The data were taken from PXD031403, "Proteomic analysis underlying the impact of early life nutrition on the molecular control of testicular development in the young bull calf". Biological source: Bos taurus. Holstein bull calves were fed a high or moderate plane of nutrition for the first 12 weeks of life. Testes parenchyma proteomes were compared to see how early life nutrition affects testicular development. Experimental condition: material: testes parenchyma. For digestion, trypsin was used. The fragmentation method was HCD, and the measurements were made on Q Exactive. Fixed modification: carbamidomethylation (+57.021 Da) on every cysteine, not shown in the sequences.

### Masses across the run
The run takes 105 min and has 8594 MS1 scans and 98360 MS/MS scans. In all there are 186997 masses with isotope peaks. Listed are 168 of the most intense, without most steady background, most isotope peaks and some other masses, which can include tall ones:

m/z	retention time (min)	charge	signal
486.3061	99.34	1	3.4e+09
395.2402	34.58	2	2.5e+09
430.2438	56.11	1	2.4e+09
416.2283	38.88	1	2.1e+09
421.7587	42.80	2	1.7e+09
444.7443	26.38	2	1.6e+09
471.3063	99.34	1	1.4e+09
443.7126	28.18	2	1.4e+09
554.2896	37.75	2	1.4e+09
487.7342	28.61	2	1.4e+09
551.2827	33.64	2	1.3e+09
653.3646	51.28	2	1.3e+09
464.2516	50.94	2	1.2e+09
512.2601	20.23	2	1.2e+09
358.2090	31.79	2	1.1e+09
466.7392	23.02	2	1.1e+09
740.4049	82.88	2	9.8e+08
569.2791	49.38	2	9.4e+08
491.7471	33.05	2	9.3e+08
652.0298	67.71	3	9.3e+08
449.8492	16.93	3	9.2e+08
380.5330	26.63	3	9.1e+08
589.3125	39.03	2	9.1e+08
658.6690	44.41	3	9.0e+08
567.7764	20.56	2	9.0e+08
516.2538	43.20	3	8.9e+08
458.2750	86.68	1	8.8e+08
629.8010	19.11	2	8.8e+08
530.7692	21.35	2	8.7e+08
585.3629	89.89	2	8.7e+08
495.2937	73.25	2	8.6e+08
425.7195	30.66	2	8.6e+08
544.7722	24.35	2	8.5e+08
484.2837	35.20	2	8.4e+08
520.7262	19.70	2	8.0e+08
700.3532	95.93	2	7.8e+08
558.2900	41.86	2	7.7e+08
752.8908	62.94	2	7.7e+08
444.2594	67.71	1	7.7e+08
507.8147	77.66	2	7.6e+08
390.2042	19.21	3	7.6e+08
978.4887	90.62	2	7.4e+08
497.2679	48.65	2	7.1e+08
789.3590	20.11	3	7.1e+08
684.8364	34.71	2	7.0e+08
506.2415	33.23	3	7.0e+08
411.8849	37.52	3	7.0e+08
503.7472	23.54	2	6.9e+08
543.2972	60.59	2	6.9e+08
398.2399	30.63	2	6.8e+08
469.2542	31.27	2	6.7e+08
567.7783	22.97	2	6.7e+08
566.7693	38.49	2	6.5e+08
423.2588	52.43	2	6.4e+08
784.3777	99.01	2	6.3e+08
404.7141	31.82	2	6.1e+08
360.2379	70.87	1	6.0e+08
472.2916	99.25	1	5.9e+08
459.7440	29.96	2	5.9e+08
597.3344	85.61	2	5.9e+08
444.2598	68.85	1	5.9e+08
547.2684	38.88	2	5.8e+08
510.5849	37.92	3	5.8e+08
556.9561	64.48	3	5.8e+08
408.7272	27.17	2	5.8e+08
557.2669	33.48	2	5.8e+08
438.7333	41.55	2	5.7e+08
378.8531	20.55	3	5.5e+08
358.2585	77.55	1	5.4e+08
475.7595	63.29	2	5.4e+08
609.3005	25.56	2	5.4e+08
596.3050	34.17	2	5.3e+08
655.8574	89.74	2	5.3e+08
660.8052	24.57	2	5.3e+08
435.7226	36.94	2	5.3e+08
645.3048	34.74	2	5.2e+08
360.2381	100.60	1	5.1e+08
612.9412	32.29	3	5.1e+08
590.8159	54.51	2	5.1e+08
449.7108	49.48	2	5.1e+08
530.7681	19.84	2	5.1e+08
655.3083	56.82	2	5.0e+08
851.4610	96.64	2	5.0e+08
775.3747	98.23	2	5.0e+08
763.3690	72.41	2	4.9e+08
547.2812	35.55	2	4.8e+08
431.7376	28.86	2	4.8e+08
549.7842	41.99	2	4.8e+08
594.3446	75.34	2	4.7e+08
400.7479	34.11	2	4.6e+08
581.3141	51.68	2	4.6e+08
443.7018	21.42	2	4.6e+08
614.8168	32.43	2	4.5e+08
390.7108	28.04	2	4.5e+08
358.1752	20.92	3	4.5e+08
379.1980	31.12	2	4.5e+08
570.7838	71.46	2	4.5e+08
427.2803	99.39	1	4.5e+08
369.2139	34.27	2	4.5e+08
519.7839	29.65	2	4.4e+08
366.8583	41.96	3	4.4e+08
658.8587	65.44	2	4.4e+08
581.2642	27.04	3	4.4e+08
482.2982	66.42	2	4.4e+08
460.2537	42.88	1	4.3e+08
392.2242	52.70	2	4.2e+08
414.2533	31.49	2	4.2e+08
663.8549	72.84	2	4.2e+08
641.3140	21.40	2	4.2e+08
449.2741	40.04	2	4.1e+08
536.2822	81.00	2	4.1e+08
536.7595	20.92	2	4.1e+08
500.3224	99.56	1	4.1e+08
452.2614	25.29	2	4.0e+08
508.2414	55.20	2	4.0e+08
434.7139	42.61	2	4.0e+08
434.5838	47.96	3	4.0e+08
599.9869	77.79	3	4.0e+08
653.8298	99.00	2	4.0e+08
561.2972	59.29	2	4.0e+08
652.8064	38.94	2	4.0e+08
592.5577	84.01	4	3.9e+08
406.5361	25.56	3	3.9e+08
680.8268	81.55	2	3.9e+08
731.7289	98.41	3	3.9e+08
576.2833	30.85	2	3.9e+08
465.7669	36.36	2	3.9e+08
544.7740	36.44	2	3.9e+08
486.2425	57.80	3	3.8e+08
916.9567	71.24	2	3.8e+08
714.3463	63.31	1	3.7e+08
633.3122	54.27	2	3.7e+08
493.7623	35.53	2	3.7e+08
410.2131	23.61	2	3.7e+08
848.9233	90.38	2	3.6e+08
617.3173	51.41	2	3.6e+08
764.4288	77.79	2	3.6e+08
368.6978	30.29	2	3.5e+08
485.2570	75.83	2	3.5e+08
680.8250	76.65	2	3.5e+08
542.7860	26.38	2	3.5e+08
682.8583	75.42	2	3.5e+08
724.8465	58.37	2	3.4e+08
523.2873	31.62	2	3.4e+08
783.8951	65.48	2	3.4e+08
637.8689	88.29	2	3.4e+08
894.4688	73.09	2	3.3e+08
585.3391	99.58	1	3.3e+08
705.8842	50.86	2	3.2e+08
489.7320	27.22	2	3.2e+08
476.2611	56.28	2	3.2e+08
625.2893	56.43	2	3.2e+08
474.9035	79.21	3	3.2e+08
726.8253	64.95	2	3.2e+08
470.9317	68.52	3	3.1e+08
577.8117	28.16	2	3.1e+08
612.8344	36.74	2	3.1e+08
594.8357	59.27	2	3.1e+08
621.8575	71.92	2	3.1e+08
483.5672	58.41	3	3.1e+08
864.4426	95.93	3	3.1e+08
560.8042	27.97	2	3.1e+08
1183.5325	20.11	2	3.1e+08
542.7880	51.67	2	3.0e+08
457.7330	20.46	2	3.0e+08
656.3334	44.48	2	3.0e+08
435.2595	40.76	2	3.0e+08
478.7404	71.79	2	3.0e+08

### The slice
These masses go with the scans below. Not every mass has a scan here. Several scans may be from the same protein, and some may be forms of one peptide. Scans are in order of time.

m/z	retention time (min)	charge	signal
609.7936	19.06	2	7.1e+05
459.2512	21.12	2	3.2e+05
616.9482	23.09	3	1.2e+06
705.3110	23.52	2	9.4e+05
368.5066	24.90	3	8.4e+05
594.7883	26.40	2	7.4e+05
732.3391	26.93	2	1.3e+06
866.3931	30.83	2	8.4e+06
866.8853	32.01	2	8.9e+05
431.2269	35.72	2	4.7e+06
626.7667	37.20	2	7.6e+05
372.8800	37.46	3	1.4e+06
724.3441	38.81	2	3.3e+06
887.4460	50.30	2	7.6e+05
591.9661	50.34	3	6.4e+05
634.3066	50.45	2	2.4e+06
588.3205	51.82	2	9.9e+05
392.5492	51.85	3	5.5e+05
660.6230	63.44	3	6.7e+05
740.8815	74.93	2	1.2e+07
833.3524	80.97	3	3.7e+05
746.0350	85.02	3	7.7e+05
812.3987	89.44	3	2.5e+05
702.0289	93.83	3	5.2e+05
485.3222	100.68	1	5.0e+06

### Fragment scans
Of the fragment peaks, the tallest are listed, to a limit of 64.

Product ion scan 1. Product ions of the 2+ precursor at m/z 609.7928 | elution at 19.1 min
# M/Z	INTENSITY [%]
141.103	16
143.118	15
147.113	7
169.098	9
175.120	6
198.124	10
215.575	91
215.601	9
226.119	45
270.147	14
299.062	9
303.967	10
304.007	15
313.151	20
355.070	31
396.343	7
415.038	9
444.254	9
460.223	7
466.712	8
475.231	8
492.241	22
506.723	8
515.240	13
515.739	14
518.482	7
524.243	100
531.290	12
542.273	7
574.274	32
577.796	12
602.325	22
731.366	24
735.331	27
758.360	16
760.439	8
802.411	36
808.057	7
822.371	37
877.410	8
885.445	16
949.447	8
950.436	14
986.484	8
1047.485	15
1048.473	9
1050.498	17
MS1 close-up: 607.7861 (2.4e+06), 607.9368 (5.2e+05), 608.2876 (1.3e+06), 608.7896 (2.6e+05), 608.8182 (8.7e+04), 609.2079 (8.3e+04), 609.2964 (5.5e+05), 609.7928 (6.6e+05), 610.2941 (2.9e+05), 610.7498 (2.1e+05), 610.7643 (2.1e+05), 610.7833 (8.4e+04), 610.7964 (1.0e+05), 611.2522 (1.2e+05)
Interpretation: APTM(+15.99)AEASAPTR
ID confidence: secure, 99%
From: a variant or close relative of MAGE domain-containing protein (LOC789863, A0A3Q1MHK1)
Peak assignments:
y8 802.411
y11^2 574.274
y7 731.366
y6 602.325
y10 1050.498
a2 141.103
y9-64 885.445
b3 270.147
parent-64^2 577.796
y5 531.290
y4 444.254
b2 169.098
y9-17^2 466.712
y9^2 475.231
y9 949.447
y11-64^2 542.273
y1 175.120

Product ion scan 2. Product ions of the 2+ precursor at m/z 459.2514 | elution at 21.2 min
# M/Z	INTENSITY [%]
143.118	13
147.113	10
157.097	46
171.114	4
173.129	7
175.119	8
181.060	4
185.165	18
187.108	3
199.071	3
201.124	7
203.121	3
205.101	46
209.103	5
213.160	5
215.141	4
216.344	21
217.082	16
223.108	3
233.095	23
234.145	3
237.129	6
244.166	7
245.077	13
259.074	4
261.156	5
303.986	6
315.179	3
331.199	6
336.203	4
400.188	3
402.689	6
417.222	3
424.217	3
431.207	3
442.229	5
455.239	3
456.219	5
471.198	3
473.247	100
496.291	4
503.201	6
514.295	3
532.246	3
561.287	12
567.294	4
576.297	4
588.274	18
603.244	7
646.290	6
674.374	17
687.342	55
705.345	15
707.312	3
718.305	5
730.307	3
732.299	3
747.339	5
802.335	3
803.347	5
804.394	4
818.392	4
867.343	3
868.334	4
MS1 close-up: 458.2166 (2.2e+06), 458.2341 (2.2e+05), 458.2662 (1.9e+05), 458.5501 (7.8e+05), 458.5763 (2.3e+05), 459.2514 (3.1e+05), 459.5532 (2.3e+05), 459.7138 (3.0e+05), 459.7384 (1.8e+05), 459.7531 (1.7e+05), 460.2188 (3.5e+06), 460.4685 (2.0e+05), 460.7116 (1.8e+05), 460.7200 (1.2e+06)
Interpretation: LVEESVNK
ID confidence: secure, 98%
From: R3H domain-containing protein 2 (R3HDM2, A0JNC2)
Peak assignments:
y6-18 687.342
a2 185.165
y6 705.345
y1 147.113
b2 213.160
y2 261.156
y5 576.297

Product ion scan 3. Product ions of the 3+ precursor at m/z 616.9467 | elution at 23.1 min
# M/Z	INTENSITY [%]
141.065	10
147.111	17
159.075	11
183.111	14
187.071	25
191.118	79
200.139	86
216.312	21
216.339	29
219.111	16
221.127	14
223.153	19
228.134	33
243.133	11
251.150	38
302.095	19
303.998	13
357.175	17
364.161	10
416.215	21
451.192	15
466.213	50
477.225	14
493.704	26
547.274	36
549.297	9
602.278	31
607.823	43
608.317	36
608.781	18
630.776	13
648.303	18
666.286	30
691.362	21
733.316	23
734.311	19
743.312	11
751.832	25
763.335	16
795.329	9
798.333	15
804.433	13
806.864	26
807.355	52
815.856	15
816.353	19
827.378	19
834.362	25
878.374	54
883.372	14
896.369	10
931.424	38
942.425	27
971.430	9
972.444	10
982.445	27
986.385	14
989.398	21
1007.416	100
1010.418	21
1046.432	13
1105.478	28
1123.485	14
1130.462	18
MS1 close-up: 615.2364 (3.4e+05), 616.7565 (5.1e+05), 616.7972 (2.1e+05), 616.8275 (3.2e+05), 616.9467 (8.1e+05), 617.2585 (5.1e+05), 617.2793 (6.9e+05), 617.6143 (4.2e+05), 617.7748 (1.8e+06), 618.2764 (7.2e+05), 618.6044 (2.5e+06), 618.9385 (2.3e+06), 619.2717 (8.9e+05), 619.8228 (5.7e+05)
Interpretation: AFQNQHLNTESQSGCK
ID confidence: secure, 99%
From: Putative E3 ubiquitin-protein ligase UBR7 (UBR7, A3KMX6)
Peak assignments:
a2 191.118
y8-18 878.374
y14-17^2 807.355
y6 666.286
y10-18 1105.478
y14-18^2 806.864
y13^2 751.832
y9 1010.418
y14^2 13C 816.353
y1 147.111
b2 219.111
b14-17^2 763.335
y4 451.192
y14^2 815.856
y10 1123.485
b8^2 477.225
y11^2 630.776
y13-17^2 743.312
y3 364.161
y8 896.369
y7 795.329
Likely also present: ADDPTMGEGPDK (2+, m/z 616.76): b2 187.071, b3 302.095, y7 733.316, y8 834.362, y10 1046.432

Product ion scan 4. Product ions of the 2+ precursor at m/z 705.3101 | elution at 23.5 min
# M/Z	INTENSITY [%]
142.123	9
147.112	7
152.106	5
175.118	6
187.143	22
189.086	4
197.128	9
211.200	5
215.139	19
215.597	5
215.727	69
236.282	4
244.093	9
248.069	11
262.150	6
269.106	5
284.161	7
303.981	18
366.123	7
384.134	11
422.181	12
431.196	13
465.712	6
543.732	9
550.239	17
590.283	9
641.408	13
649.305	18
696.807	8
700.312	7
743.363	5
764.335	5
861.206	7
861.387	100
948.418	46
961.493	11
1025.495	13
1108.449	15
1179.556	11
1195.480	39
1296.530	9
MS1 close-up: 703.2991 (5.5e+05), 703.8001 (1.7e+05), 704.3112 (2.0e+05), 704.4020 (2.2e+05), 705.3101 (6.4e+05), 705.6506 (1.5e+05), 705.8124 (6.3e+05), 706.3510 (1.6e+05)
Interpretation: ITSCSPDVQCSR
ID confidence: secure, 99%
From: (E3-independent) E2 ubiquitin-conjugating enzyme (UBE2O, F1N3I3)
Peak assignments:
y7 861.387
y8 948.418
y10 1195.480
a2 187.143
b2 215.139
y5 649.305
y4 550.239
y9 1108.449
y7^2 431.196
y3 422.181
internal SC 248.069
y11 1296.530
b2-18 197.128
b3-18 284.161
y8-18^2 465.712
y2 262.150
y1 175.118
y6 764.335
internal TS 189.086

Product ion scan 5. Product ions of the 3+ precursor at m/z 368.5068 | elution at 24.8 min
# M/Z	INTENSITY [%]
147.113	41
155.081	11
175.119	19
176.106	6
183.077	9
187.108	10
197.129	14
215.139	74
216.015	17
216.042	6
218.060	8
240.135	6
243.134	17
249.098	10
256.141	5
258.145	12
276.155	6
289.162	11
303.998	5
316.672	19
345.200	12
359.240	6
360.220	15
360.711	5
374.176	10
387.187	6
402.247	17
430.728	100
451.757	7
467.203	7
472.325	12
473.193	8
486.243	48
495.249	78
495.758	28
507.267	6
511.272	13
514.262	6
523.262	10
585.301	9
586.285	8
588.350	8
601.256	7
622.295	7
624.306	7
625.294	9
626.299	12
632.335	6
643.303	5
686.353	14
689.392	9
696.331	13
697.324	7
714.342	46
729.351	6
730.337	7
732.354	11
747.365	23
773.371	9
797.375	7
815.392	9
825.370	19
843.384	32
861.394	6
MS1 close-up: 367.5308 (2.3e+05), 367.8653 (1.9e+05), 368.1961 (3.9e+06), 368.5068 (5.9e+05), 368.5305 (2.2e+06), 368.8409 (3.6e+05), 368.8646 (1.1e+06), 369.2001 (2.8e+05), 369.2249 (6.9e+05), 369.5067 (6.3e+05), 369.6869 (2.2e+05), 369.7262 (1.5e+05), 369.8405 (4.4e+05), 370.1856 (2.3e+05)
Interpretation: LGCFDHAQR
ID confidence: probable, 90%
From: (E3-independent) E2 ubiquitin-conjugating enzyme (UBE2O, F1N3I3)
Peak assignments:
y1 175.119
y4 511.272
y5 626.299
y6 773.371
y7^2 467.203
y6^2 387.187
y4^2 256.141

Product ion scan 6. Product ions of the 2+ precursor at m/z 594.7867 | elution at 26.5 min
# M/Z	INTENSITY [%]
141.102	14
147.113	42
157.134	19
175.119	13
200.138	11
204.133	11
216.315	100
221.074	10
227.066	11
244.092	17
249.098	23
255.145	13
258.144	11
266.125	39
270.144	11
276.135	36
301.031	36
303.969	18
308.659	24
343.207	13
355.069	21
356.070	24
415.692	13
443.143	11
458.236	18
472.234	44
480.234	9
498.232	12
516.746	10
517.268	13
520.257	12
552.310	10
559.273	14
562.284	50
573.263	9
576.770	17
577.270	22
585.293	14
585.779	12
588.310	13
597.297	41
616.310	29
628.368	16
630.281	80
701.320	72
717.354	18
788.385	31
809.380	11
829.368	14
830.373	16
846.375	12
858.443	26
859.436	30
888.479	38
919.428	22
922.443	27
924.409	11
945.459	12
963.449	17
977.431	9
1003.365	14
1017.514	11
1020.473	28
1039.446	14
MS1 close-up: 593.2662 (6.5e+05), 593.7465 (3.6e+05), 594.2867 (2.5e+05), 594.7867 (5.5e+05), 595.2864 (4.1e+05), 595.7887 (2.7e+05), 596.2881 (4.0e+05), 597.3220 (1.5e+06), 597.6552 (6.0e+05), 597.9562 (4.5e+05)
Interpretation: APTMAEASAPSR
ID confidence: probable, 90%
From: MAGE domain-containing protein (LOC789863, A0A3Q1MHK1)
Peak assignments:
y8 788.385
y10 1020.473
y9 919.428
y7 717.354
b9 830.373
a2 141.102
y11^2 559.273
y5 517.268
y1 175.119
y6 588.310
parent-18^2 585.779
b3 270.144

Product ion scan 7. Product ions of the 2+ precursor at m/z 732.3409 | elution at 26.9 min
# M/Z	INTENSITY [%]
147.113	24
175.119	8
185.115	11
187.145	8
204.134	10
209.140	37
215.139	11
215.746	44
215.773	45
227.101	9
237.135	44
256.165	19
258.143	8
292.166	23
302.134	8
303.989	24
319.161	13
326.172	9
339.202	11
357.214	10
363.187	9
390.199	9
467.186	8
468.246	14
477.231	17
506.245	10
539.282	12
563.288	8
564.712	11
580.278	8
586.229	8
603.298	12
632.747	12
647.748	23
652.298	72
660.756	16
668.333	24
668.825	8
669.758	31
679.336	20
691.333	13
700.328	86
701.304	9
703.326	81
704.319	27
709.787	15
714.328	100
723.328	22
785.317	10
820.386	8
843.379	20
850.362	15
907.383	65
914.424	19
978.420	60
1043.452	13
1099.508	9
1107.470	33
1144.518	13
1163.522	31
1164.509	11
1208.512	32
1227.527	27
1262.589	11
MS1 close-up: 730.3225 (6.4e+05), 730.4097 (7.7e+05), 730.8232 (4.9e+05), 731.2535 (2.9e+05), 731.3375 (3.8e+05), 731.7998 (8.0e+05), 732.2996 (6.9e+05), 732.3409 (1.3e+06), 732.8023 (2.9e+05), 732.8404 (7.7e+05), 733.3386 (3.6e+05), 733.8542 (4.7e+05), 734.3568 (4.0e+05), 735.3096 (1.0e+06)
Interpretation: AALTEAGM(+15.99)PESAGDK
ID confidence: secure, 99%
From: (E3-independent) E2 ubiquitin-conjugating enzyme (UBE2O, F1N3I3)
Peak assignments:
y7 703.326
y13-18^2 652.298
y9 907.383
y10 978.420
y11 1107.470
y12 1208.512
y1 147.113
parent-18^2 723.328
b3 256.165
y10-64 914.424
y5 477.231
y8 850.362
b5-18 468.246
y12-64 1144.518
y3 319.161
b6-18 539.282
b4-18 339.202
b4 357.214
y4 390.199
y3-17 302.134
Likely also present: HVDDLVM(+15.99)QM(+15.99)SEK (2+, m/z 732.33): b2 237.135, y3 363.187, b4 467.186, y6 785.317, y10 1227.527

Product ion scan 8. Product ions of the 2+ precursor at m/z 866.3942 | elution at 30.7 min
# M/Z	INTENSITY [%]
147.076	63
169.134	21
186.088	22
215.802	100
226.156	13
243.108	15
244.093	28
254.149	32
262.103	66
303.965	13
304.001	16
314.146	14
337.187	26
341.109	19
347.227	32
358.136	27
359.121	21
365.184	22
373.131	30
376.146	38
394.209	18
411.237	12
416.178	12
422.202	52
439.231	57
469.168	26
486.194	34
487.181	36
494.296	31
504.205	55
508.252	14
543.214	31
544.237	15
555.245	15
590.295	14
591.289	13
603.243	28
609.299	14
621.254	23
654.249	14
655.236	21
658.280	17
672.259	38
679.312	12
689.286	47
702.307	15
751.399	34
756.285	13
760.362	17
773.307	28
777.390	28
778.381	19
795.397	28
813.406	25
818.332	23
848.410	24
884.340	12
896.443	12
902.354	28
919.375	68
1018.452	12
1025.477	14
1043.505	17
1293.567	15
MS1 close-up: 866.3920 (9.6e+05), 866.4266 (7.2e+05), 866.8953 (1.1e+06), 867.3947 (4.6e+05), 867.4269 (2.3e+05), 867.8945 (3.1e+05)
Interpretation: GQGPVSTSVTEGQQNDQ
ID confidence: secure, 99%
From: Protein SEC13 homolog (SEC13, Q3ZCC9)
Peak assignments:
y8 919.375
y2 262.103
y1 147.076
b5 439.231
y4 504.205
b5-17 422.202
y6 689.286
y6-17 672.259
y3 376.146
y4-17 487.181
y4-18 486.194
internal GPV 254.149
b9-18 795.397
y8-17 902.354
y2-18 244.093
y3-18 358.136
b9 813.406
y7 818.332
b2 186.088
y3-17 359.121
b11 1043.505
b3 243.108
y12 1293.567
internal GQQ 314.146
b6-18 508.252
b7-18 609.299
b11-18 1025.477
y9 1018.452
b10-18 896.443
internal TEGQ 416.178
a5 411.237

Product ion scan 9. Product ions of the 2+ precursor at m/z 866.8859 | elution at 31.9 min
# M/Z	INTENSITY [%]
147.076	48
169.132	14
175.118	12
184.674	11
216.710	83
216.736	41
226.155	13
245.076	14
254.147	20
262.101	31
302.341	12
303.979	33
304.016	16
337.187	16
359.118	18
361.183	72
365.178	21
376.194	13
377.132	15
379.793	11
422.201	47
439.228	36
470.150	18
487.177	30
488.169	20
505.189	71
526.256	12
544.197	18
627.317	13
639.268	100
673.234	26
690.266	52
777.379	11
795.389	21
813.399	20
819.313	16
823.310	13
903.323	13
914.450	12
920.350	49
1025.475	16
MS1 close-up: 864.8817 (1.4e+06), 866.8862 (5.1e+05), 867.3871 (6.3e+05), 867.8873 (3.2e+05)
Relative to scan 8, the neutral mass is about 0.98 Da heavier. The peaks in common include that scan's b5, b9, y1 and y2. Moved by the same mass: that scan's y3 to 377.132, y4 to 505.189, y6 to 690.266, y7 to 819.313, y8 to 920.350.
Interpretation: GQGPVSTSVTEGQQN(+0.98)DQ
ID confidence: probable, 95%
From: Protein SEC13 homolog (SEC13, Q3ZCC9)
Peak assignments:
y4 505.189
y6 690.266
y8 920.350
y1 147.076
b5-17 422.201
b5 439.228
y2 262.101
y4-18 487.177
y6-17 673.234
b9-18 795.389
internal GPV 254.147
y4-17 488.169
b9 813.399
y3-18 359.118
y7 819.313
b11-18 1025.475
y3 377.132
y2-17 245.076
y8-17 903.323
b7 627.317
b6 526.256
b10 914.450

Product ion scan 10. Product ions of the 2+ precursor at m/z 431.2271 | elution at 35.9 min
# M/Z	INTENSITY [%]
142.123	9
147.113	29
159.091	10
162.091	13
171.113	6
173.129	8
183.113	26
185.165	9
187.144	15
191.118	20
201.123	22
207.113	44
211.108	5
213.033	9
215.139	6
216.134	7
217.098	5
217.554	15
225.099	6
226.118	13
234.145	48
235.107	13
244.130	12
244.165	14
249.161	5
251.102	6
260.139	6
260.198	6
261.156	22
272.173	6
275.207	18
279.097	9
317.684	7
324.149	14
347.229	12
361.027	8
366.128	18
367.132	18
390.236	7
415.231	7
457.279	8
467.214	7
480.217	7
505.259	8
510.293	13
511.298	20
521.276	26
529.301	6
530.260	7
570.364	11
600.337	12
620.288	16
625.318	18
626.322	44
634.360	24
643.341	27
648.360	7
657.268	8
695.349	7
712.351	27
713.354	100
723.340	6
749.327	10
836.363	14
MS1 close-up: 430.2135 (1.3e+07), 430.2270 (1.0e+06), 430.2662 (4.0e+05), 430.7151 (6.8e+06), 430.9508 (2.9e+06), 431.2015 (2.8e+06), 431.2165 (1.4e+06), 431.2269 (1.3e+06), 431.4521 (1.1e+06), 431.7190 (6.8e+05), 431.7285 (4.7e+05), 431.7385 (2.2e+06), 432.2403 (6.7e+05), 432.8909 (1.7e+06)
Interpretation: AFLDNGPK
ID confidence: secure, 99%
From: Eukaryotic translation initiation factor 4 gamma 2 (EIF4G2, Q95L46)
Peak assignments:
y6-17 626.322
y1 147.113
y6 643.341
a2 191.118
y2 244.165
y5 530.260
y4 415.231
Likely also present: FSDYISK (2+, m/z 430.21): y2 234.145, b2 235.107, y3 347.229, y4 510.293, y5 625.318, y6 712.351

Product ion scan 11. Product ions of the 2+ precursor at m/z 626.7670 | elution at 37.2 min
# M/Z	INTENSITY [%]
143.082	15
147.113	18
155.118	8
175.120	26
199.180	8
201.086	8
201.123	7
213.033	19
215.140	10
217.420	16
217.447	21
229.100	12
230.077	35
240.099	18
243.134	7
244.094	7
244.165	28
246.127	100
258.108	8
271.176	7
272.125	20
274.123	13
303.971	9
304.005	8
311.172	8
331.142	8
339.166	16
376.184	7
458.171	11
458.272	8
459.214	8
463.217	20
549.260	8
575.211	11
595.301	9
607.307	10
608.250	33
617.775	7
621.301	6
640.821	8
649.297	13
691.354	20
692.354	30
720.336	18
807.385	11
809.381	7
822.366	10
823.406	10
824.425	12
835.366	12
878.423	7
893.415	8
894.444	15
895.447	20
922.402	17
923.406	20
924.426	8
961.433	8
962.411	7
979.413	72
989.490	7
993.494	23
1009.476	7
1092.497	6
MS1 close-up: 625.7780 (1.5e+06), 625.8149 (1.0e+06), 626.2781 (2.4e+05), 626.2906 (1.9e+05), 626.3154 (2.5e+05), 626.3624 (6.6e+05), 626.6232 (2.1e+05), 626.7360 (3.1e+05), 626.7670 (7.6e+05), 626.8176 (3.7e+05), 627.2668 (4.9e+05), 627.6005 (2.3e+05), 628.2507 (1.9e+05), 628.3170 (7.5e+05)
Interpretation: CLGSDAWSNDK
ID confidence: secure, 99%
From: G protein-coupled receptor 107 (GPR107, F1MT29)
Peak assignments:
a2 246.127
y9 979.413
y4 463.217
y8 13C 923.406
y1 147.113
y6 720.336
y8 922.402
y5 649.297
b2 274.123
y7 835.366
b3 331.142
y3 376.184
y10 1092.497

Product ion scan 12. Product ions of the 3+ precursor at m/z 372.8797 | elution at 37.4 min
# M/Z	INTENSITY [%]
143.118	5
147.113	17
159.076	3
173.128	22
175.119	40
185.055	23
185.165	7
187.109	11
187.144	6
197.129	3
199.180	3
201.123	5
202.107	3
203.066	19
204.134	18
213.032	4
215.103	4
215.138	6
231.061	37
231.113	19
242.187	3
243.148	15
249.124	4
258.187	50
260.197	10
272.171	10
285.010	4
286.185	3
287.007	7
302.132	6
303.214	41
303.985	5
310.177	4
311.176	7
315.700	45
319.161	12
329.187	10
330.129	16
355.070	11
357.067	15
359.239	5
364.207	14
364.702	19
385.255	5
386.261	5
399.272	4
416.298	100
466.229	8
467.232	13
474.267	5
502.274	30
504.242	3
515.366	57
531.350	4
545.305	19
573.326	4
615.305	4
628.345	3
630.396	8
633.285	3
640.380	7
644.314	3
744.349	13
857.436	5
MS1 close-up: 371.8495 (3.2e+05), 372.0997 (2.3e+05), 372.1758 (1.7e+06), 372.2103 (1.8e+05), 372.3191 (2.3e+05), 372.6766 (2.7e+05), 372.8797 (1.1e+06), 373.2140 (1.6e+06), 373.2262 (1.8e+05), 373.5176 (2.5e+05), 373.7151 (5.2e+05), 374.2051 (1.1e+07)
Interpretation: LSRLEEELK
ID confidence: probable, 90%
From: Early endosome antigen 1 (EEA1, A0AAA9T7M1)
Peak assignments:
y8^2 502.274
a2 173.128
b6^2 364.702
y1 147.113
y2 260.197
b2 201.123
b7 857.436
y2-18 242.187

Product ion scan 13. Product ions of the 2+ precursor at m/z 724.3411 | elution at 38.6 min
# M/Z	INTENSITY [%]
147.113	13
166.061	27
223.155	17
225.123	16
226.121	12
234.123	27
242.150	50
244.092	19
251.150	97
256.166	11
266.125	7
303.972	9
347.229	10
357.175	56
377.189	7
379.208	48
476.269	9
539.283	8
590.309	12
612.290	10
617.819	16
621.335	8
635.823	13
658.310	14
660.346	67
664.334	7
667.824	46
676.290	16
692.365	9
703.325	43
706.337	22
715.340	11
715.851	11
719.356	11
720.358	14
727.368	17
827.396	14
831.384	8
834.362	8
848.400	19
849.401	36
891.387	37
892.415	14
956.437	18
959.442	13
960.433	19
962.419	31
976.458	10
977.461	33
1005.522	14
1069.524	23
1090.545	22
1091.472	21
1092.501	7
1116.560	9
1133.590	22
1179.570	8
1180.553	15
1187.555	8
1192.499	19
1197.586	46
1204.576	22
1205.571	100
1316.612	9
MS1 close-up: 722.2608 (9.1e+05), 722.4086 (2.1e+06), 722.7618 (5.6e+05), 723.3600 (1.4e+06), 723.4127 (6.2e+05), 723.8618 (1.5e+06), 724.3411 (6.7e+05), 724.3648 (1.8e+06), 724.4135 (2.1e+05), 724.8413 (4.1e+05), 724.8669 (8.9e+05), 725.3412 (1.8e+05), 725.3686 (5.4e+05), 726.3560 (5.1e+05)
Relative to scan 7, this peptide measures about 16.00 Da lighter. The peaks in common include that scan's b3, y1 and y7. Shifted by that mass: that scan's y8 to 834.362, y9 to 891.387, y10 to 962.419, y11 to 1091.472, y12 to 1192.499.
Interpretation: AALTEAGMPESAGDK
ID confidence: probable, 90%
From: (E3-independent) E2 ubiquitin-conjugating enzyme (UBE2O, F1N3I3)
Peak assignments:
y7 703.325
y9 891.387
y10 962.419
y11 1091.472
y12 1192.499
y1 147.113
b3 256.166
parent-18^2 715.340
y8 834.362
b6-18 539.283
Likely also present: LQDLQEENESLK (2+, m/z 723.36): b2 242.150, y3 347.229, b3 357.175, y4 476.269, y6 719.356, y7 848.400, y8 976.458, y10 1204.576

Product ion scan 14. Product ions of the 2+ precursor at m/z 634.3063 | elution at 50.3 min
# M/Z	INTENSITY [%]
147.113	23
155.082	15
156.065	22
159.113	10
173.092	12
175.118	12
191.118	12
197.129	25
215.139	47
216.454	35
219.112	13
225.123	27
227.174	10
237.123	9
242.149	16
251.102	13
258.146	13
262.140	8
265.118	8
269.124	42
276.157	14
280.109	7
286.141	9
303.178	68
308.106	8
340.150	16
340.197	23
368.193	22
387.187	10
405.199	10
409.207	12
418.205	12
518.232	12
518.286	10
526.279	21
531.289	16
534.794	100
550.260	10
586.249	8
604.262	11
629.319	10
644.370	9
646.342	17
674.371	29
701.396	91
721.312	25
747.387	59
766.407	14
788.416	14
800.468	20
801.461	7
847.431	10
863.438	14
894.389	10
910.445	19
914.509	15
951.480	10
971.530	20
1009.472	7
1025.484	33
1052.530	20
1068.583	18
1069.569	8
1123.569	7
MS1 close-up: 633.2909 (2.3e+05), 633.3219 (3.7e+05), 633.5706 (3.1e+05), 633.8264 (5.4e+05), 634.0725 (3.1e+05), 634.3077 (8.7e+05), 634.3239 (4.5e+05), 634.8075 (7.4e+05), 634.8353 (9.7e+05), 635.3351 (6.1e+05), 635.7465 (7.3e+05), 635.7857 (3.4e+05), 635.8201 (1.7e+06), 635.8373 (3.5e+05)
Interpretation: ELDYTQLEEK
ID confidence: secure, 99%
From: Early endosome antigen 1 (EEA1, A0AAA9T7M1)
Peak assignments:
y6 747.387
a2 215.139
y8 1025.484
b2-18 225.123
y1 147.113
y7 910.445
y5 646.342
b3-18 340.150
y2 276.157
y2-18 258.146
b5-18 604.262
y3-18 387.187
y5-17 629.319
y4 518.286
y3 405.199
Likely also present: EAPGNVGLLDQR (2+, m/z 634.83): y1 175.118, y2 303.178, y3 418.205, y4 531.289, y5 644.370, y6 701.396, y7 800.468, y8 914.509, y9 971.530, y10 1068.583

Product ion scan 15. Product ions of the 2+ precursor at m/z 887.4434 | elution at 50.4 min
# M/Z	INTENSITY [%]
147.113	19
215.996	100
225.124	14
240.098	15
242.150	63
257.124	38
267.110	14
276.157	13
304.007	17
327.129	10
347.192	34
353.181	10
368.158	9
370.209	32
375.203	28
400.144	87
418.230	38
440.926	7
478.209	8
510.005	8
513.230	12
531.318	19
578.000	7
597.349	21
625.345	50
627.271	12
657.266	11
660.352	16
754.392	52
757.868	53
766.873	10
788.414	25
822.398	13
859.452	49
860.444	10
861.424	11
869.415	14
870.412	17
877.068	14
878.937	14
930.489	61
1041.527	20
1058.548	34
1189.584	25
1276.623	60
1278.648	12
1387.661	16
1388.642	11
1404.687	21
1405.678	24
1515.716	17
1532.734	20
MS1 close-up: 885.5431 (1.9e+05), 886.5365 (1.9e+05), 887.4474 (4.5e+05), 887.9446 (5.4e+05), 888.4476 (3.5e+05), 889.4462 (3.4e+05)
Interpretation: LQQQSMQAAQELAAEK
ID confidence: secure, 99%
From: Early endosome antigen 1 (EEA1, A0AAA9T7M1)
Peak assignments:
b2 242.150
y9 930.489
y12 1276.623
y14-18^2 757.868
y8 859.452
internal QQ 257.124
y4 418.230
y3 347.192
y10 1058.548
b3 370.209
y7 788.414
y11 1189.584
y13 1404.687
y10-17 1041.527
y14 1532.734
y5 531.318
y1 147.113
y14-17 1515.716
y6 660.352
y13-17 1387.661
b2-17 225.124
parent-17^2 878.937
y15-17^2 822.398
y2 276.157
y14^2 766.873
b3-17 353.181

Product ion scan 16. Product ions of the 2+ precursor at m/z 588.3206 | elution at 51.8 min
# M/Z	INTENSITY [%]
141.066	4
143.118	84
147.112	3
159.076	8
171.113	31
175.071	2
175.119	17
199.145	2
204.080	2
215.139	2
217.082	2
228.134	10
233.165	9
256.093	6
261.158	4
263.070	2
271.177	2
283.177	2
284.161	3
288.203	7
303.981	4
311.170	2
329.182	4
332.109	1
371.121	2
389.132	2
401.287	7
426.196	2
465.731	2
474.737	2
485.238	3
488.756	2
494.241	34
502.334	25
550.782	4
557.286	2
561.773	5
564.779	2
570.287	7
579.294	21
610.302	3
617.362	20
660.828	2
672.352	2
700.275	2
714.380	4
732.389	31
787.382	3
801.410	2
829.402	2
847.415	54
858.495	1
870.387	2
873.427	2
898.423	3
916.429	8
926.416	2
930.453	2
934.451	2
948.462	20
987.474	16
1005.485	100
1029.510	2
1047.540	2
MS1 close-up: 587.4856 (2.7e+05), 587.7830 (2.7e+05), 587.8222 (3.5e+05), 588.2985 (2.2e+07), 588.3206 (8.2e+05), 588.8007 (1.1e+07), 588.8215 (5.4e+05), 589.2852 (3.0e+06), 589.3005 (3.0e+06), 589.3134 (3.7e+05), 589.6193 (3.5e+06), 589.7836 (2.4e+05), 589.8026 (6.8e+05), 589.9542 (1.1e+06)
Interpretation: KLEADMLEVK
ID confidence: probable, 90%
From: Early endosome antigen 1 (EEA1, A0AAA9T7M1)
Peak assignments:
y8-18 916.429
y7-18 787.382
y1 147.112
y8 934.451
b8 930.453
b8^2 465.731
b7 801.410
b5 557.286
b9 1029.510
y9 1047.540

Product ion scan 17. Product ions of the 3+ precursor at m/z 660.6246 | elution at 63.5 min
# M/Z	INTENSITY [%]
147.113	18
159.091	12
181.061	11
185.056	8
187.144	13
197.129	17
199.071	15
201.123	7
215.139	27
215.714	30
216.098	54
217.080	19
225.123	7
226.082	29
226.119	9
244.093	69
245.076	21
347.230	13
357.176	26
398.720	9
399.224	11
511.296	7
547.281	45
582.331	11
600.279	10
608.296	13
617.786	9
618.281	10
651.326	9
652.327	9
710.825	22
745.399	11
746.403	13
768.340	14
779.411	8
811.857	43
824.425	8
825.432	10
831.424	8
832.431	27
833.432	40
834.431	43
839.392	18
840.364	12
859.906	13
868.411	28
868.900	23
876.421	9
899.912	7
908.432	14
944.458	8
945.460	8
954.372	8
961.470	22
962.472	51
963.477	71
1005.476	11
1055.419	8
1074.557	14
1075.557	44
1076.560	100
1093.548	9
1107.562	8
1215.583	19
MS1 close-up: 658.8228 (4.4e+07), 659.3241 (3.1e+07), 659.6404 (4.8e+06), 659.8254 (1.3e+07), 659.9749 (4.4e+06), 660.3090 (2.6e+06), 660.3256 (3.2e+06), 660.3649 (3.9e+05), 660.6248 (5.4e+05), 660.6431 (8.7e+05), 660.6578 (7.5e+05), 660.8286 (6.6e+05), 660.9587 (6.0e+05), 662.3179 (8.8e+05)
Interpretation: DELSDWSLAGEDDRESR
ID confidence: probable, 90%
From: RNA-binding protein FXR1 (FXR1, Q2TBT7)
Peak assignments:
y14^2 811.857
y12^2 710.825
b2 245.076
a2 217.080
y13^2 768.340
W immonium 159.091
y11^2 617.786

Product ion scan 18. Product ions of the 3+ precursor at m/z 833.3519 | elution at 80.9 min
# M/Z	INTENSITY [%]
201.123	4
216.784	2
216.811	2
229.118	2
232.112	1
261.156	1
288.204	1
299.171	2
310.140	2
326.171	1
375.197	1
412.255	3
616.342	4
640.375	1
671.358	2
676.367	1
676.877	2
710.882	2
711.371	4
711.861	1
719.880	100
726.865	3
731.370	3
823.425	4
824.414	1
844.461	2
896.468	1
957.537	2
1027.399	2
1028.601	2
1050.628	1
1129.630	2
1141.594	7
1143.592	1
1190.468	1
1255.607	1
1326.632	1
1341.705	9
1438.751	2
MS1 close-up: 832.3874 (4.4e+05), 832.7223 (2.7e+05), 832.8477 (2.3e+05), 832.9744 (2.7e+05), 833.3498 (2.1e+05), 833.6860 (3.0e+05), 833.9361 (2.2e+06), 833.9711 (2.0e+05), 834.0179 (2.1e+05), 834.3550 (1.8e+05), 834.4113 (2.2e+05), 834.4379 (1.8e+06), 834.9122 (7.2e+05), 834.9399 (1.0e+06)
Interpretation: CVEEAYSLLNEYGDDM(+15.99)YGPEK
ID confidence: uncertain, 60%
From: THUMP domain-containing protein 1 (THUMPD1, Q24K03), if the peptide is right
Peak assignments:
y9 1027.399
a2 232.112
y10 1190.468
Likely also present: DLPPDTALLDLQNNK (2+, m/z 833.93): b2 229.118, y2 261.156, b3 326.171, y3 375.197, y5 616.342, y6 731.370, b8 823.425, y8 957.537, y12 1341.705, y13 1438.751

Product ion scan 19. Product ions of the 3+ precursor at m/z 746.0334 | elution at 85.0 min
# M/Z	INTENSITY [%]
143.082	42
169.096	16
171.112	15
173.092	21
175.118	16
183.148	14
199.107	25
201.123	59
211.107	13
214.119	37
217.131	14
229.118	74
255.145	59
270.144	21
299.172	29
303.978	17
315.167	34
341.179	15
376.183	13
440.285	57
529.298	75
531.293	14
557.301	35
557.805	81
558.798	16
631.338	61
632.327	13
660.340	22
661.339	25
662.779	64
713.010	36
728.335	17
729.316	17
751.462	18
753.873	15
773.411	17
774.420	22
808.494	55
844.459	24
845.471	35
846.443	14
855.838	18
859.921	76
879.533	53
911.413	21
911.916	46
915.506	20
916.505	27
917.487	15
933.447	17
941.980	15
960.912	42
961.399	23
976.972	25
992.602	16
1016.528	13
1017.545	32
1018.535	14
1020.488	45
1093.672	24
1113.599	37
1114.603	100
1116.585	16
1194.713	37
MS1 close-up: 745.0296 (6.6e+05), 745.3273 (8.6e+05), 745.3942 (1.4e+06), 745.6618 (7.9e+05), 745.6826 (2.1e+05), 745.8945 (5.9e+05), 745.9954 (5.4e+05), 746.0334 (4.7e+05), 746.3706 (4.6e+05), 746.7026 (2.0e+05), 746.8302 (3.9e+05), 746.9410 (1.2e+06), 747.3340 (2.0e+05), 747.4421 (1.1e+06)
Interpretation: VPSSFPDLYDEALRDQVER
ID confidence: probable, 90%
From: MAGE domain-containing protein (LOC789863, A0A3Q1MHK1)
Peak assignments:
y14^2 859.921
y17^2 1020.488
y18^3 713.010
y16^2 976.972
y7 915.506
y15^2 933.447
y1 175.118
y12^2 753.873
y4 531.293
Likely also present: EVFPTAALMPGVEK (2+, m/z 744.89): b2 229.118, y5 529.298, y6 660.340, y8 844.459, y11 1113.599

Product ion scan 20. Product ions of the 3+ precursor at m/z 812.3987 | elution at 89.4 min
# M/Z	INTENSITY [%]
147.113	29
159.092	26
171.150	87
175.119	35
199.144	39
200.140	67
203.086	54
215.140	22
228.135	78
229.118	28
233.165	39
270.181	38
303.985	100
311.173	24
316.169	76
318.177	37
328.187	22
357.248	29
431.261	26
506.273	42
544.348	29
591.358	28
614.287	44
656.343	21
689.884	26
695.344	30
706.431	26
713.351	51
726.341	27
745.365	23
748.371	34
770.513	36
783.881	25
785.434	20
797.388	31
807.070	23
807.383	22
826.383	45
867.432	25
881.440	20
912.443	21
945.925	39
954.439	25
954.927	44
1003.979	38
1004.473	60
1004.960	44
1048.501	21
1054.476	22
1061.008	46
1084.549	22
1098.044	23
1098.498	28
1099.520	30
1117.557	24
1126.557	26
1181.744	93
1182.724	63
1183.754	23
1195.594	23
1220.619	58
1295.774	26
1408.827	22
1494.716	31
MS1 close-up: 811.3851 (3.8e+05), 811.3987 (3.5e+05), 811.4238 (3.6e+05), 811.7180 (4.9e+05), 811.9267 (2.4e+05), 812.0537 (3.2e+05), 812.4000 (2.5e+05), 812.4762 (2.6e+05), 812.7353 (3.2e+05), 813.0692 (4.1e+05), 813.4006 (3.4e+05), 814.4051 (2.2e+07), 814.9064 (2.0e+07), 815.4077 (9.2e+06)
Interpretation: MALLVQELSSHQWDAADDIHR
ID confidence: probable, 90%
From: Steroid receptor RNA activator 1 (SRA1, Q2HJF6)
Peak assignments:
b3 316.169
y17^2 13C 1004.473
b2 203.086
y16-17^2 945.925
y17^2 1003.979
y1 175.119
y7 797.388
y9 1098.498
y6 726.341
W immonium 159.092
y16^2 954.439
b7 785.434
Likely also present: NLTNPNTVIILIGNK (2+, m/z 812.47): y1 147.113, b2 228.135, y3 318.177, y4 431.261, y5 544.348, y7 770.513, y12 1295.774

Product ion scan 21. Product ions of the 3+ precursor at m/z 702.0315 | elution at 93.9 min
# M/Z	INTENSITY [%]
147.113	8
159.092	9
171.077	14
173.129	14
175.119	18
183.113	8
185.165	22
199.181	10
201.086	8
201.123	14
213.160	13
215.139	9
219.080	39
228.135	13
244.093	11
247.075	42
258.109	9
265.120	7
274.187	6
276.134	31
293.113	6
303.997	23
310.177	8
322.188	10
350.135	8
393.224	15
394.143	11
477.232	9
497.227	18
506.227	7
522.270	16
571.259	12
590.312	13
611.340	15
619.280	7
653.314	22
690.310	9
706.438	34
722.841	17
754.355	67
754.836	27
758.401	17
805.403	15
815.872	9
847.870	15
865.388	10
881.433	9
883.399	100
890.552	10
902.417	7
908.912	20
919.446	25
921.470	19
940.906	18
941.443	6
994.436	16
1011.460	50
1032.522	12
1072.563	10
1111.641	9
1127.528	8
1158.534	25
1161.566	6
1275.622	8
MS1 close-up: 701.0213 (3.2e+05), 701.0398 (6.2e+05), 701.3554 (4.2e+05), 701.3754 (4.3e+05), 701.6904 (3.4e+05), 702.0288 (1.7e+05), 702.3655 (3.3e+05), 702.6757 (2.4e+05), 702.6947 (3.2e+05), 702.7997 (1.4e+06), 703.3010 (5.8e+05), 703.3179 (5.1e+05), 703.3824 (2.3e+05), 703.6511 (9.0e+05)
Interpretation: VLSLESSINELNSQLNESK
ID confidence: secure, 99%
From: Early endosome antigen 1 (EEA1, A0AAA9T7M1)
Peak assignments:
y8 919.446
a2 185.165
b6-18 611.340
y7 805.403
b2 213.160
y5 590.312
y9 1032.522
b10 1072.563
y4 477.232
y11 1275.622
y1 147.113
y8-17 902.417
y10 1161.566
Likely also present: DMFQETMEAFR (2+, m/z 702.80): y1 175.119, b2 247.075, y2 322.188, y3 393.224, b3 394.143, y4 522.270, y6 754.355, y7 883.399, y8 1011.460

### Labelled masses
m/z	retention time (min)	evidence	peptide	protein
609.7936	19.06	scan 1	APTM(+15.99)AEASAPTR	a variant or close relative of MAGE domain-containing protein (A0A3Q1MHK1)
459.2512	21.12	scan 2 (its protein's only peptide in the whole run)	LVEESVNK	R3HDM2 (rests on one peptide)
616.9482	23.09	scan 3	AFQNQHLNTESQSGCK	UBR7
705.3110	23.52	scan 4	ITSCSPDVQCSR	UBE2O
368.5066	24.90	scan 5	LGCFDHAQR	UBE2O
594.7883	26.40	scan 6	APTMAEASAPSR	MAGE domain-containing protein (A0A3Q1MHK1)
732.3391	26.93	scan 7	AALTEAGM(+15.99)PESAGDK	UBE2O
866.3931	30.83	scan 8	GQGPVSTSVTEGQQNDQ	SEC13
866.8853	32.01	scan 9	GQGPVSTSVTEGQQN(+0.98)DQ	SEC13
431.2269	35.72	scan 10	AFLDNGPK	EIF4G2
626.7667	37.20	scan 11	CLGSDAWSNDK	GPR107
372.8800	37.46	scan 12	LSRLEEELK	EEA1
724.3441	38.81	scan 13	AALTEAGMPESAGDK	UBE2O
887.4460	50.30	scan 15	LQQQSMQAAQELAAEK	EEA1
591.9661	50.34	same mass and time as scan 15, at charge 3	LQQQSMQAAQELAAEK	EEA1
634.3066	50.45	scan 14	ELDYTQLEEK	EEA1
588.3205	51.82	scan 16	KLEADMLEVK	EEA1
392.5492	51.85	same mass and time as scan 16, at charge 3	KLEADMLEVK	EEA1
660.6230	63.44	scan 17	DELSDWSLAGEDDRESR	FXR1
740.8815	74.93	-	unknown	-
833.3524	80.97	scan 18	CVEEAYSLLNEYGDDM(+15.99)YGPEK (uncertain)	THUMPD1, if the peptide is right
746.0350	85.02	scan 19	VPSSFPDLYDEALRDQVER	MAGE domain-containing protein (A0A3Q1MHK1)
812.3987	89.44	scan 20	MALLVQELSSHQWDAADDIHR	SRA1
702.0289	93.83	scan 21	VLSLESSINELNSQLNESK	EEA1
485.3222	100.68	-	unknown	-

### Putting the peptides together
- Scans 1, 6 and 19: 3 peptides of MAGE domain-containing protein (LOC789863, A0A3Q1MHK1) or of its close relatives.
- Scans 4, 5, 7 and 13: 3 peptides of (E3-independent) E2 ubiquitin-conjugating enzyme (UBE2O, F1N3I3). These scans cover residues 337-345, 395-406 and 1273-1287 of its 1287 residues.
- Scans 12, 14, 15, 16 and 21: 5 peptides of Early endosome antigen 1 (EEA1, A0AAA9T7M1). These scans cover residues 370-379, 517-525, 671-689, 789-798 and 1051-1066 of its 1466 residues.